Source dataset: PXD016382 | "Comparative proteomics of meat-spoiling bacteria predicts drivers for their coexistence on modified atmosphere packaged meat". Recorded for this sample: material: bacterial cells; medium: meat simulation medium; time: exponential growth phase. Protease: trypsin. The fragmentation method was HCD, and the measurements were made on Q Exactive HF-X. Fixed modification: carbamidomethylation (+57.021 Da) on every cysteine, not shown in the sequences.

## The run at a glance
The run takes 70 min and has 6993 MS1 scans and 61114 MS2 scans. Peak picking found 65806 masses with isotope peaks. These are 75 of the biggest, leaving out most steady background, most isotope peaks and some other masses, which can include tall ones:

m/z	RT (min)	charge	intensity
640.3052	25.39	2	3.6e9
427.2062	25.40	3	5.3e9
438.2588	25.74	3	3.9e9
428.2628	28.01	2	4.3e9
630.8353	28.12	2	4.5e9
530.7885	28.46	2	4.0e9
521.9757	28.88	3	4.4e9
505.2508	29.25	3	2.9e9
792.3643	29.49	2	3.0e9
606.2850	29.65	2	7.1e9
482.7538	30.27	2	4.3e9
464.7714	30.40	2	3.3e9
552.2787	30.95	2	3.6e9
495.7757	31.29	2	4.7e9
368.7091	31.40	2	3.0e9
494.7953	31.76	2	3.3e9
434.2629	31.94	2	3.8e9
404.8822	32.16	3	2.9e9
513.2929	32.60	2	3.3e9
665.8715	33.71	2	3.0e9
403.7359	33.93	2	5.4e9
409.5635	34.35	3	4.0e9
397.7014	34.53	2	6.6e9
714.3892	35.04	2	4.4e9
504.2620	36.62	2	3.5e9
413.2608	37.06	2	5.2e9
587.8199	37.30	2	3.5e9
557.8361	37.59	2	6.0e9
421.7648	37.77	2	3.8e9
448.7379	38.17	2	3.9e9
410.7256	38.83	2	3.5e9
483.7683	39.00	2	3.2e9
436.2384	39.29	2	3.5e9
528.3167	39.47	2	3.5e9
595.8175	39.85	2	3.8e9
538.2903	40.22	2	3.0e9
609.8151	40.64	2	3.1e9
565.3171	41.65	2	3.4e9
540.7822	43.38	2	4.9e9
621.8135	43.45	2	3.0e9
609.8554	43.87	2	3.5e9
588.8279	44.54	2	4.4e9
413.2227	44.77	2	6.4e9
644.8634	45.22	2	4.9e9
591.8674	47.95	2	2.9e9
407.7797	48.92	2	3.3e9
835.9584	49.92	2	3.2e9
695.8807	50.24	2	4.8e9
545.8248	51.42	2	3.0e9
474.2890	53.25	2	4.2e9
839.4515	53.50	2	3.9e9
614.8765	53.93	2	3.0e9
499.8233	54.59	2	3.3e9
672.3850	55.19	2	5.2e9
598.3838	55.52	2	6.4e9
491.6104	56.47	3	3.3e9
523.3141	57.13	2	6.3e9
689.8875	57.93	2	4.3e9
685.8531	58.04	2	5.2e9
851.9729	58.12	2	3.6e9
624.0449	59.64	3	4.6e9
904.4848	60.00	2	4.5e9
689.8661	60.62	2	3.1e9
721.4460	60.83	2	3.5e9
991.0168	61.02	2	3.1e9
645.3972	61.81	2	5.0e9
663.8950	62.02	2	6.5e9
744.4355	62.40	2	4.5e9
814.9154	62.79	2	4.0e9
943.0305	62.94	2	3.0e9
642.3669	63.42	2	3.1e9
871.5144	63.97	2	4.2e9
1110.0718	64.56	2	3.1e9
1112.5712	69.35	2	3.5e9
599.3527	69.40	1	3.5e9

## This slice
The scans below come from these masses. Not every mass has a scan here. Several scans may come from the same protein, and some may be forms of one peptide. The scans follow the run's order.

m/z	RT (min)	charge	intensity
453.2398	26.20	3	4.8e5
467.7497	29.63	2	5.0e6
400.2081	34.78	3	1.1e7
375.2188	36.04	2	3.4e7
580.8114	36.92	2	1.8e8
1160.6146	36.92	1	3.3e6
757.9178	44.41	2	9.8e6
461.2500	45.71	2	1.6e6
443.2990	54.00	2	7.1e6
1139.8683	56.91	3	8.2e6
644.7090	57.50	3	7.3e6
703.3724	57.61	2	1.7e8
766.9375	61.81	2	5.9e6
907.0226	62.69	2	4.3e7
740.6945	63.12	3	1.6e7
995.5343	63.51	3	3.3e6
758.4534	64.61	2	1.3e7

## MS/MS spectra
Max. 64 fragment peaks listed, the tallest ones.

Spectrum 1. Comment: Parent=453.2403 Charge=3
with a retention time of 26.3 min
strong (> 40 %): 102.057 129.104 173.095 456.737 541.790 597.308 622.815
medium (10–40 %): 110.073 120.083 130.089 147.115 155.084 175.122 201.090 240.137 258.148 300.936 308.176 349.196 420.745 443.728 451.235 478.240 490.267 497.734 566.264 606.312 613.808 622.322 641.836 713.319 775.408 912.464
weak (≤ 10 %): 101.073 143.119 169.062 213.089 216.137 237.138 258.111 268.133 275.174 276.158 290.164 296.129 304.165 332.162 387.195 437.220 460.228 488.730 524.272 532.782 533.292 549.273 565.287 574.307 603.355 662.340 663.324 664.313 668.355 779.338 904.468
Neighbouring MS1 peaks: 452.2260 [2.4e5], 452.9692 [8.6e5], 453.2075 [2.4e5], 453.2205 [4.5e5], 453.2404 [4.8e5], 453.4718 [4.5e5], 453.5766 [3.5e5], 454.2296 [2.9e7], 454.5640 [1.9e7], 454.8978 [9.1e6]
Best match: IIYDTMAFLDR (very low, 15%) / EPSFIRHSEQK (very low, 10%)
Protein: MGMT family protein (KII88_03465, A0AB35FYR8, Leuconostoc gelidum), if the peptide is right
Fragment assignments for the first candidate: {"120.083": "imm. F", "175.122": "y1", "566.264": "y9++", "606.312": "b5", "613.808": "y10-H2O++", "622.815": "y10++"}

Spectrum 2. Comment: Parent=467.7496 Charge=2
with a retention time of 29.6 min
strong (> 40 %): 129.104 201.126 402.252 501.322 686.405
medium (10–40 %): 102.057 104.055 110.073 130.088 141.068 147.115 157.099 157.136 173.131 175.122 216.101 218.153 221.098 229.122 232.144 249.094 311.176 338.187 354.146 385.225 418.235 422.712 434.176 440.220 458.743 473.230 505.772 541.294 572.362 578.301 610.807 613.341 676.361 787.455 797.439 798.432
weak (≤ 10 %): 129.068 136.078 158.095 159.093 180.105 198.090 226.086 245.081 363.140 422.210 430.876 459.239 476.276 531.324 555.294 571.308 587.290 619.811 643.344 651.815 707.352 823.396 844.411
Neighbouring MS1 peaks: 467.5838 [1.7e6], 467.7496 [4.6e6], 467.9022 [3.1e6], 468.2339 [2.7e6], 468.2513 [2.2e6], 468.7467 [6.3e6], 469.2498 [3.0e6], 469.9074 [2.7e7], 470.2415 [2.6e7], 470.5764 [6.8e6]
Best match: M[+15.9949]TNAVGLGR (high, 99%)
Protein: Tryptophan--tRNA ligase (trpS, A0A7Z8CYC0)
Fragment assignments: {"104.055": "imm. M", "158.095": "y1-NH3", "175.122": "y1", "221.098": "a2", "232.144": "y2", "249.094": "b2", "363.140": "b3", "385.225": "y4-NH3", "402.252": "y4", "434.176": "b4", "458.743": "prec-H2O++", "459.239": "prec-NH3++", "501.322": "y5", "572.362": "y6", "686.405": "y7", "787.455": "y8"}

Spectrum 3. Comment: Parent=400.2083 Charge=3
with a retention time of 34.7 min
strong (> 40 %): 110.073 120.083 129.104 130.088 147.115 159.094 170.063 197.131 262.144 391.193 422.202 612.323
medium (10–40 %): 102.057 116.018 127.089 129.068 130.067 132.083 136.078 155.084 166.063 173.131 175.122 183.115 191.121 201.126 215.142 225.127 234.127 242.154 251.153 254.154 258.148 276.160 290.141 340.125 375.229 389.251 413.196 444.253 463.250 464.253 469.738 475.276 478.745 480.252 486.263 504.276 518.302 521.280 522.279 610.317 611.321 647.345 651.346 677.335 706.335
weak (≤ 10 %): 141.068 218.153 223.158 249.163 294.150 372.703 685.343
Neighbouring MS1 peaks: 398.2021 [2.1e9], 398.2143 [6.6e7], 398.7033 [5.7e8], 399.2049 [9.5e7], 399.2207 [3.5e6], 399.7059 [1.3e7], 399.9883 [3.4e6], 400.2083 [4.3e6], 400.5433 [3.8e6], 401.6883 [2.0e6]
Best match: ELLHSDELDK (high, 99%)
Protein: Tryptophan--tRNA ligase (trpS, A0A7Z8CYC0)
Fragment assignments: {"102.057": "a1", "110.073": "imm. H", "129.104": "y1-H2O", "130.088": "y1-NH3", "147.115": "y1", "215.142": "a2", "225.127": "b2-H2O", "262.144": "y2", "375.229": "y3", "413.196": "y7-H2O++", "422.202": "y7++", "469.738": "y8-H2O++", "475.276": "b4-H2O", "478.745": "y8++", "486.263": "y4-H2O", "504.276": "y4", "677.335": "b6-H2O", "706.335": "y6"}

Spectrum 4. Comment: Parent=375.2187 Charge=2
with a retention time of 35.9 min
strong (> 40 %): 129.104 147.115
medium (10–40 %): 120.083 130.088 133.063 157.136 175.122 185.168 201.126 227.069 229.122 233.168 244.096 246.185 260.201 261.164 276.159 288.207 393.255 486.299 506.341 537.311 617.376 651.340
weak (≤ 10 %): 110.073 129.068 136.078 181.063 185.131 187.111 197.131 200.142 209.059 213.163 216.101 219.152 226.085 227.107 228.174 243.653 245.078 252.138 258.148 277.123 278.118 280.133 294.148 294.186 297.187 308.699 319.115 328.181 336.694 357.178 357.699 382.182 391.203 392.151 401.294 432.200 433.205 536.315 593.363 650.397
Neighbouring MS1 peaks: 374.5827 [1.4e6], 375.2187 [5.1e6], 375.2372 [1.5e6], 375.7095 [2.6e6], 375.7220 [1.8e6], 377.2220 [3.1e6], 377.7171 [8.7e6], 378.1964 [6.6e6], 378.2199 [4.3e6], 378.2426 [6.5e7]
Best match: unidentified

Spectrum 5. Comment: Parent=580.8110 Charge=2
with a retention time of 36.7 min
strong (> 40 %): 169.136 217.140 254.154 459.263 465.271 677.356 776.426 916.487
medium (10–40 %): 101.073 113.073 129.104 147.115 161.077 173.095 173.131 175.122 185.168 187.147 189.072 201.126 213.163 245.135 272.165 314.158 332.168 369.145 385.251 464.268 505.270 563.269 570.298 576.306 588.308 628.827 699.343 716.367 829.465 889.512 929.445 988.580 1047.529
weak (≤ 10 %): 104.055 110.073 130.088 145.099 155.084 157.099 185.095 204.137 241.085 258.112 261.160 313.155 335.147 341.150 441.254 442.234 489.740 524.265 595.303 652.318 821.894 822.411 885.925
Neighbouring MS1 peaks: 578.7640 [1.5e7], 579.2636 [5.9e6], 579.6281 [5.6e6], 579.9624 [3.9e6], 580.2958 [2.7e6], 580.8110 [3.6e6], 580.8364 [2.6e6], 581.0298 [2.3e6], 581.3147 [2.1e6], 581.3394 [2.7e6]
Best match: IMSLQEPTNK (high, 99%)
Protein: Tryptophan--tRNA ligase (trpS, A0A7Z8CYC0)
Fragment assignments: {"101.073": "imm. Q", "104.055": "imm. M", "129.104": "y1-H2O", "130.088": "y1-NH3", "147.115": "y1", "217.140": "a2", "245.135": "b2", "261.160": "y2", "313.155": "int(PTN)", "314.158": "b3-H2O", "332.168": "b3", "441.254": "y4-H2O", "442.234": "y4-NH3", "459.263": "y4", "524.265": "y9++", "570.298": "y5-H2O", "588.308": "y5", "699.343": "y6-NH3", "716.367": "y6", "916.487": "y8", "1047.529": "y9"}

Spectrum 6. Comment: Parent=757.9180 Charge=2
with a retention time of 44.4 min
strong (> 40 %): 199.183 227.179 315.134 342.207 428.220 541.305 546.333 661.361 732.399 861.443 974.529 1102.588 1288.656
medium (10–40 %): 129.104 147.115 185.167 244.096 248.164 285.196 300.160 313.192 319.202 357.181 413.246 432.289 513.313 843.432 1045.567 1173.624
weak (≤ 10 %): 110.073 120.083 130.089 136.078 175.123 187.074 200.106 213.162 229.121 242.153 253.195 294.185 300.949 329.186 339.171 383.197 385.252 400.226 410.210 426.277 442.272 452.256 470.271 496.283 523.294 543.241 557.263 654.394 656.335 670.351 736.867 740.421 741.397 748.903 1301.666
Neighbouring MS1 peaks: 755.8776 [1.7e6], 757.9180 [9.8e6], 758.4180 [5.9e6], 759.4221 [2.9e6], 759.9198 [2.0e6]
Best match: ILDAGAIEAN[+0.9840]NIATK (fairly high, 95%) / ILDAGAIEANN[+0.9840]IATK (very low, 5%)
Protein: Tryptophan--tRNA ligase (trpS, A0A7Z8CYC0)
Fragment assignments for the first candidate: {"129.104": "y1-H2O", "130.089": "y1-NH3", "147.115": "y1", "187.074": "int(DA)", "199.183": "a2", "200.106": "int(AGA)", "227.179": "b2", "229.121": "int(LD)", "242.153": "int(GAI)", "244.096": "int(DAG)", "248.164": "y2", "300.160": "int(LDA)", "313.192": "int(AGAI)", "315.134": "int(DAGA)", "319.202": "y3", "342.207": "b3", "357.181": "int(LDAG)", "385.252": "a4", "400.226": "int(NIAT)", "413.246": "b4", "432.289": "y4", "442.272": "a5", "452.256": "b5-H2O", "470.271": "b5", "513.313": "a6", "523.294": "b6-H2O", "541.305": "b6", "546.333": "y5", "654.394": "b7", "661.361": "y6", "732.399": "y7", "843.432": "y8-H2O", "861.443": "y8", "974.529": "y9", "1045.567": "y10", "1102.588": "y11", "1173.624": "y12", "1288.656": "y13"}

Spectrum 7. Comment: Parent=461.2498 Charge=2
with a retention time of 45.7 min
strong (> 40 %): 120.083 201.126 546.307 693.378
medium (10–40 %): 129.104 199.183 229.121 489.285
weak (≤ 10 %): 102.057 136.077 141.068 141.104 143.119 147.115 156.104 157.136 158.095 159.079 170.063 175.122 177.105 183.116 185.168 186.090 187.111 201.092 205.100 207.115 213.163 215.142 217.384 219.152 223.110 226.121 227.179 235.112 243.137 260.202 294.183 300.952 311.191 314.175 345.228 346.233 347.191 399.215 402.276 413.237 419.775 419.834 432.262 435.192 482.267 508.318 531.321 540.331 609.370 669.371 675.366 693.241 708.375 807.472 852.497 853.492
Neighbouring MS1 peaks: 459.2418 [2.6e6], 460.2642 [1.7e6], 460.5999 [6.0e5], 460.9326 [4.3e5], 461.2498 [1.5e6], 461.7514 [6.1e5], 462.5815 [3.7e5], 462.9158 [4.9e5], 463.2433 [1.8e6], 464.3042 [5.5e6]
Best match: DIFGGSGLR (fairly high, 95%)
Protein: Acyl-CoA synthetase FdrA (CKN69_09945, A0A7Z8G4K2)
Fragment assignments: {"120.083": "imm. F", "158.095": "y1-NH3", "175.122": "y1", "177.105": "int(FG-CO)", "201.126": "a2", "205.100": "int(FG)", "229.121": "b2", "345.228": "y3", "347.191": "y7++", "432.262": "y4", "489.285": "y5", "546.307": "y6", "675.366": "y7-H2O", "693.378": "y7"}

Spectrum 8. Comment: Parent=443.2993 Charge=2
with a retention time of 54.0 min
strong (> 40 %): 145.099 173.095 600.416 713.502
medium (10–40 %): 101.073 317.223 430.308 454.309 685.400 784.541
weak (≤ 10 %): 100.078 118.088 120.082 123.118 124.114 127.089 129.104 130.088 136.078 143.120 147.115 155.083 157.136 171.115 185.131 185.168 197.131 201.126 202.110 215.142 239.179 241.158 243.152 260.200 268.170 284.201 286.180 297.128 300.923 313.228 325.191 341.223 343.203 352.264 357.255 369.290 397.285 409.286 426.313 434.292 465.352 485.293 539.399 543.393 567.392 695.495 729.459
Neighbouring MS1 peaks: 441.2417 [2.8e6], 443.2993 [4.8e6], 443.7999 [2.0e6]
Best match: TALGILGLK (high, 99%)
Protein: Acyl-CoA synthetase FdrA (CKN69_09945, A0A7Z8G4K2)
Fragment assignments: {"129.104": "y1-H2O", "130.088": "y1-NH3", "143.120": "int(LG-CO)", "145.099": "a2", "147.115": "y1", "155.083": "b2-H2O", "157.136": "int(AL-CO)", "171.115": "int(LG)", "173.095": "b2", "185.131": "int(AL)", "260.200": "y2", "268.170": "b3-H2O", "284.201": "int(LGI)", "286.180": "b3", "317.223": "y3", "325.191": "b4-H2O", "341.223": "int(GILG)", "343.203": "b4", "357.255": "y7++", "397.285": "int(LGIL)", "430.308": "y4", "434.292": "prec-H2O++", "543.393": "y5", "600.416": "y6", "713.502": "y7", "784.541": "y8"}

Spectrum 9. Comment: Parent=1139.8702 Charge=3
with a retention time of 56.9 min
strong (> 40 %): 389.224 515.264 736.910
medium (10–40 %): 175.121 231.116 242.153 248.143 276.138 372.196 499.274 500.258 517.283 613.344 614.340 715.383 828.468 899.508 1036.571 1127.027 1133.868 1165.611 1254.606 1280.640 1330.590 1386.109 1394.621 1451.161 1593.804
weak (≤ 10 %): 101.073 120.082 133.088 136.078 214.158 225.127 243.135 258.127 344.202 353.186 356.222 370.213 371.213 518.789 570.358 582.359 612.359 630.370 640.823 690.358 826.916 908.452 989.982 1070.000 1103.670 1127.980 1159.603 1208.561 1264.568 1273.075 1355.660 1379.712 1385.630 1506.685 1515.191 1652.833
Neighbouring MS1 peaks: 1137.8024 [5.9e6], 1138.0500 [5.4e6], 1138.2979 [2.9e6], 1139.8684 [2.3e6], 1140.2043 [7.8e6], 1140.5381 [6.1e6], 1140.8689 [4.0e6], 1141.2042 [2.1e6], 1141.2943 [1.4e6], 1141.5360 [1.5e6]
Best match: QFIQLQDEYNCYYCIVDEHAITVPQDR (high, 99%)
Protein: Tryptophan--tRNA ligase (trpS, A0A7Z8CYC0)
Fragment assignments: {"101.073": "a1", "120.082": "imm. F", "136.078": "imm. Y", "175.121": "y1", "214.158": "int(IQ-CO)", "242.153": "int(IQ)", "248.143": "a2", "258.127": "b2-H2O", "276.138": "b2", "370.213": "int(QLQ)", "371.213": "b3-H2O", "372.196": "b3-NH3", "389.224": "b3", "499.274": "b4-H2O", "500.258": "b4-NH3", "515.264": "y4", "517.283": "b4", "518.789": "y9++", "612.359": "b5-H2O", "613.344": "b5-NH3", "614.340": "y5", "630.370": "b5", "640.823": "y11++", "690.358": "y12++", "715.383": "y6", "826.916": "y14++", "828.468": "y7", "899.508": "y8", "908.452": "y15++", "989.982": "y16++", "1036.571": "y9", "1070.000": "y17++", "1127.027": "y18++", "1133.868": "prec-H2O+++", "1165.611": "y10", "1208.561": "y19++", "1264.568": "y20-NH3++", "1273.075": "y20++", "1280.640": "y11", "1330.590": "y21++", "1379.712": "y12", "1386.109": "y22-NH3++", "1394.621": "y22++", "1451.161": "y23++", "1506.685": "y24-NH3++", "1515.191": "y24++", "1652.833": "y14"}

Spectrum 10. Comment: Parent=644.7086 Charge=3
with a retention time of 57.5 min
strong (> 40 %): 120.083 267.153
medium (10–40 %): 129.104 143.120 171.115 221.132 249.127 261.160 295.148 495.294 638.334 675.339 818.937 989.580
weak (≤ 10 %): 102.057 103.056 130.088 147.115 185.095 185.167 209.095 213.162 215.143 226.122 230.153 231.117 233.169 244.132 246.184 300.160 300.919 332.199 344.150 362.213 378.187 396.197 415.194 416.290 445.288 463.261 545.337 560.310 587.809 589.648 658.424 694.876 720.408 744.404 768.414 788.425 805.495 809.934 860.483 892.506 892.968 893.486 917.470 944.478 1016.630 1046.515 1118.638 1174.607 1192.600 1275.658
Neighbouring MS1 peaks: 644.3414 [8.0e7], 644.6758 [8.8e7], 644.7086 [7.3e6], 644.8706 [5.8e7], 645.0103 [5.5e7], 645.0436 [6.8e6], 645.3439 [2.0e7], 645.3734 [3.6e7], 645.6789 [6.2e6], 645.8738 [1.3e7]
Best match: VLDMLSEKPYVINLGLK (fairly high, 85%)
Protein: Acyl-CoA synthetase FdrA (CKN69_09945, A0A7Z8G4K2)
Fragment assignments: {"102.057": "imm. E", "129.104": "y1-H2O", "130.088": "y1-NH3", "147.115": "y1", "185.167": "a2", "213.162": "b2", "638.334": "b11++", "694.876": "b12++", "860.483": "y15++", "893.486": "b16++", "1016.630": "y9", "1275.658": "b11"}

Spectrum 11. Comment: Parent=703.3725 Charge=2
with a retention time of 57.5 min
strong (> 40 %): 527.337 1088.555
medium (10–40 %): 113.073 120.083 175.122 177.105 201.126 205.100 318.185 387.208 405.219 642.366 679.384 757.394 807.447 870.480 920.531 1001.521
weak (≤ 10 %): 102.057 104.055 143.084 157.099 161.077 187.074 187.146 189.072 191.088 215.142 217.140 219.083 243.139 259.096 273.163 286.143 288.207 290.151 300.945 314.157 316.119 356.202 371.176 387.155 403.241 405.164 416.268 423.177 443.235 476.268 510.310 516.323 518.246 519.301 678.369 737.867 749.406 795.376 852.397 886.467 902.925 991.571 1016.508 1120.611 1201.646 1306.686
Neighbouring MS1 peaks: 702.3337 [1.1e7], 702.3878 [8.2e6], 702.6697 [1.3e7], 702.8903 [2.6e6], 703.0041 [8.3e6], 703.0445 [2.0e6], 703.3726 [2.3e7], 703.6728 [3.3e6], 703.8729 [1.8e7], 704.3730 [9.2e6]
Best match: GFISMLDDPAAIR (high, 99%)
Protein: Tryptophan--tRNA ligase (trpS, A0A7Z8CYC0)
Fragment assignments: {"104.055": "imm. M", "120.083": "imm. F", "143.084": "int(AA)", "175.122": "y1", "177.105": "a2", "191.088": "int(SM-CO)", "201.126": "int(IS)", "205.100": "b2", "219.083": "int(SM)", "288.207": "y2", "318.185": "b3", "387.208": "b4-H2O", "405.219": "b4", "510.310": "y5-NH3", "518.246": "b5-H2O", "527.337": "y5", "642.366": "y6", "757.394": "y7", "870.480": "y8", "1001.521": "y9", "1088.555": "y10", "1201.646": "y11"}
Further peaks fit a co-eluting peptide: VGEEALQYLLDR/2 at m/z 703.38, with b2 157.099, b3 286.143, y2 290.151, y4 516.323, y5 679.384, y6 807.447, y7 920.531, y8 991.571, y9 1120.611, y11 1306.686

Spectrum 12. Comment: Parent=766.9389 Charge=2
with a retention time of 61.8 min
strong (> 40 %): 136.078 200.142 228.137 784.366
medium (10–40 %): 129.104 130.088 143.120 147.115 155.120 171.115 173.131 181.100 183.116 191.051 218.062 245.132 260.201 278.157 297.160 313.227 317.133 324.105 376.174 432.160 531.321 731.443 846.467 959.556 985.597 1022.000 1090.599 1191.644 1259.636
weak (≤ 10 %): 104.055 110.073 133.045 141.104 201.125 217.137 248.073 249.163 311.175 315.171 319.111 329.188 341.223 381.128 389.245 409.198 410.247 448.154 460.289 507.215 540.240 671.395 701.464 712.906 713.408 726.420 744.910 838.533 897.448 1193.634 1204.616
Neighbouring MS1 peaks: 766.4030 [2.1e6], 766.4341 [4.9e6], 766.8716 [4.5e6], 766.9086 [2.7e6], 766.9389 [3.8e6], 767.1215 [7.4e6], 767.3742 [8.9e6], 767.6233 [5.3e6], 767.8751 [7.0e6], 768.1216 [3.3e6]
Best match: IGGITMLDSIAALEK as its M+1 isotope (high, 98%)
Protein: Acyl-CoA synthetase FdrA (CKN69_09945, A0A7Z8G4K2)
Fragment assignments: {"104.055": "imm. M", "129.104": "y1-H2O", "130.088": "y1-NH3", "143.120": "a2", "147.115": "y1", "171.115": "b2", "200.142": "a3", "228.137": "b3", "313.227": "a4", "329.188": "int(GGIT)", "341.223": "b4", "389.245": "y3", "531.321": "y5", "731.443": "y7", "846.467": "y8", "959.556": "y9", "1090.599": "y10", "1191.644": "y11"}

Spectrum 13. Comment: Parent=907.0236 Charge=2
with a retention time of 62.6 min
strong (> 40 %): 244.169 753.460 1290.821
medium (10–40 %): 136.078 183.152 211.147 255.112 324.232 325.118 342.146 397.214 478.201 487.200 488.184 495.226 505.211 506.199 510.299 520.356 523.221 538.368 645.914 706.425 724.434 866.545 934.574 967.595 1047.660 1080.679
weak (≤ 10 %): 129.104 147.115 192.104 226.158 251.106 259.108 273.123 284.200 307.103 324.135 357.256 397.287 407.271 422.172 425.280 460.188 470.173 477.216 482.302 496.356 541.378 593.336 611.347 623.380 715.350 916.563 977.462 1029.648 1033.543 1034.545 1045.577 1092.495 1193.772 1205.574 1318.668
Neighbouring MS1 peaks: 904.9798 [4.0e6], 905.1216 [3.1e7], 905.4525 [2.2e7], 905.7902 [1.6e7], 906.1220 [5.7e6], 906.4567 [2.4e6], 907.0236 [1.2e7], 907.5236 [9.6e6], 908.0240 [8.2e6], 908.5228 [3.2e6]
Best match: YSNGTPILTLPDALIPK (high, 99%)
Protein: Tryptophan--tRNA ligase (trpS, A0A7Z8CYC0)
Fragment assignments: {"129.104": "y1-H2O", "136.078": "imm. Y", "147.115": "y1", "183.152": "int(PI-CO)", "211.147": "int(PI)", "226.158": "y2-H2O", "244.169": "y2", "251.106": "b2", "255.112": "int(NGT-H2O)", "259.108": "int(SNG)", "273.123": "int(NGT)", "324.232": "int(PIL)", "357.256": "y3", "397.214": "int(LPDA)", "422.172": "b4", "425.280": "int(TPIL)", "495.226": "a5", "505.211": "b5-H2O", "506.199": "b5-NH3", "510.299": "int(PDALI)", "523.221": "b5", "538.368": "int(PILTL)", "541.378": "y5", "645.914": "y12++", "715.350": "b7-H2O", "753.460": "y7", "866.545": "y8", "967.595": "y9", "1080.679": "y10", "1193.772": "y11", "1290.821": "y12"}
Further peaks fit a co-eluting peptide: IAVLVLLDGTTDEEVAR/2 at m/z 907.51, with b3 284.200, b4 397.287, b5 496.356, y9 977.462, y10 1092.495, y11 1205.574, y12 1318.668

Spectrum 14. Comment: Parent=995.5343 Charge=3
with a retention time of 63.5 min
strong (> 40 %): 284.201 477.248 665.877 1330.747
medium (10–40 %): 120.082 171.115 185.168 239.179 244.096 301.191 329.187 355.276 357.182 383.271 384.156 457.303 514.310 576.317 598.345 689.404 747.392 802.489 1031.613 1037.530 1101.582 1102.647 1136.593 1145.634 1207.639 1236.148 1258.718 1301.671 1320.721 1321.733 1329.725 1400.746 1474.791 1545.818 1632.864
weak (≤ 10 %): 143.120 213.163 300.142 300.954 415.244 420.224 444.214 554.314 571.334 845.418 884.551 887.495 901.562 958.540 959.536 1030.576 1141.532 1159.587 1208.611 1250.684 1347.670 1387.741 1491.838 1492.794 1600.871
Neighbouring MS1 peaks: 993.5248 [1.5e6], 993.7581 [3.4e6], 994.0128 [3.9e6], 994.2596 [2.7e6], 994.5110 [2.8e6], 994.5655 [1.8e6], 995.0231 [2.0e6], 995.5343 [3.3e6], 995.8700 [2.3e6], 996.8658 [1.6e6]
Best match: GLLVMGPDCGTGIINGVPMAFTNIVRPGK (fairly high, 90%)
Protein: Acyl-CoA synthetase FdrA (CKN69_09945, A0A7Z8G4K2)
Fragment assignments: {"120.082": "imm. F", "143.120": "a2", "171.115": "b2", "185.168": "int(LV-CO)", "213.163": "int(LV)", "284.201": "b3", "300.142": "int(PMA)", "301.191": "y3", "329.187": "int(TNI)", "355.276": "a4", "383.271": "b4", "514.310": "b5", "571.334": "b6", "665.877": "y12++", "884.551": "y8", "1031.613": "y9", "1101.582": "y21++", "1102.647": "y10", "1207.639": "y23++", "1236.148": "y24++", "1301.671": "y25++", "1330.747": "y12", "1492.794": "prec++", "1600.871": "y15"}

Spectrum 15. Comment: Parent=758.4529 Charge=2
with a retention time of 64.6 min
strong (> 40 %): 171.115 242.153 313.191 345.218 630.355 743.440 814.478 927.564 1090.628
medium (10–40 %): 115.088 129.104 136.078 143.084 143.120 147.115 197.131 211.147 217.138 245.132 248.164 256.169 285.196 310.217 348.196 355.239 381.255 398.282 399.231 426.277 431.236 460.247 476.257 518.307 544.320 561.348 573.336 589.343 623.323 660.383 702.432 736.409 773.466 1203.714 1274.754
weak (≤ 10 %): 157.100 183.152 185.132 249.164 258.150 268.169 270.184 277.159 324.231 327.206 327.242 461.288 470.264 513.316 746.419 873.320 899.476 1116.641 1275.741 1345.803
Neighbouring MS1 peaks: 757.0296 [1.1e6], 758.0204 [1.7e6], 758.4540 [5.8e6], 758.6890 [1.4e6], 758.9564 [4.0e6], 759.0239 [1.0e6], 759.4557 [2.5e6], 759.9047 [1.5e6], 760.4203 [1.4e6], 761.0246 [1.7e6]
Best match: GLAALYLAIGLDPTK (high, 99%)
Protein: Tryptophan--tRNA ligase (trpS, A0A7Z8CYC0)
Fragment assignments: {"115.088": "int(AA-CO)", "129.104": "y1-H2O", "136.078": "imm. Y", "143.084": "int(AA)", "143.120": "a2", "147.115": "y1", "171.115": "b2", "185.132": "int(LA)", "242.153": "b3", "248.164": "y2", "249.164": "int(LY-CO)", "256.169": "int(LAA)", "277.159": "int(LY)", "285.196": "a4", "313.191": "b4", "327.206": "y3-H2O", "345.218": "y3", "348.196": "int(ALY)", "355.239": "int(LAIG)", "398.282": "a5", "399.231": "y8-NH3++", "426.277": "b5", "460.247": "y4", "561.348": "a6", "573.336": "y5", "589.343": "b6", "630.355": "y6", "702.432": "b7", "743.440": "y7", "773.466": "b8", "814.478": "y8", "927.564": "y9", "1090.628": "y10", "1203.714": "y11", "1274.754": "y12", "1345.803": "y13"}

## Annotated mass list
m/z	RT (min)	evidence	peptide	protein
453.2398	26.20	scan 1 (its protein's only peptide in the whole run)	IIYDTMAFLDR (only a guess)	MGMT family protein (A0AB35FYR8), if the peptide is right (rests on one peptide)
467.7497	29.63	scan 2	M[+15.9949]TNAVGLGR	trpS
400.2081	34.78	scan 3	ELLHSDELDK	trpS
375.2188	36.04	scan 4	not assigned	-
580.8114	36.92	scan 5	IMSLQEPTNK	trpS
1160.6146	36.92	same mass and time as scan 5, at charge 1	IMSLQEPTNK	trpS
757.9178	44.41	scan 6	ILDAGAIEAN[+0.9840]NIATK (site uncertain)	trpS
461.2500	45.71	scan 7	DIFGGSGLR	Acyl-CoA synthetase FdrA (A0A7Z8G4K2)
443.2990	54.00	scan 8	TALGILGLK	Acyl-CoA synthetase FdrA (A0A7Z8G4K2)
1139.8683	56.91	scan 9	QFIQLQDEYNCYYCIVDEHAITVPQDR	trpS
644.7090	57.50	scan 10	VLDMLSEKPYVINLGLK	Acyl-CoA synthetase FdrA (A0A7Z8G4K2)
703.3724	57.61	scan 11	GFISMLDDPAAIR	trpS
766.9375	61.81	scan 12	IGGITMLDSIAALEK as its M+1 isotope	Acyl-CoA synthetase FdrA (A0A7Z8G4K2)
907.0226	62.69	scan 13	YSNGTPILTLPDALIPK	trpS
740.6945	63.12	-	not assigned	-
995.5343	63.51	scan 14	GLLVMGPDCGTGIINGVPMAFTNIVRPGK	Acyl-CoA synthetase FdrA (A0A7Z8G4K2)
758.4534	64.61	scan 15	GLAALYLAIGLDPTK	trpS

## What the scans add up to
- Scans 2, 3, 5, 6, 9, 11, 13 and 15: 8 peptides of Tryptophan--tRNA ligase (trpS, A0A7Z8CYC0). These scans cover residues 25-51, 60-74, 167-183, 188-197, 207-219, 294-318 and 323-331 of its 334 residues.
- Scans 7, 8, 10, 12 and 14: 5 peptides of Acyl-CoA synthetase FdrA (CKN69_09945, A0A7Z8G4K2). These scans cover residues 44-52, 164-192, 232-246, 494-502 and 528-544 of its 584 residues.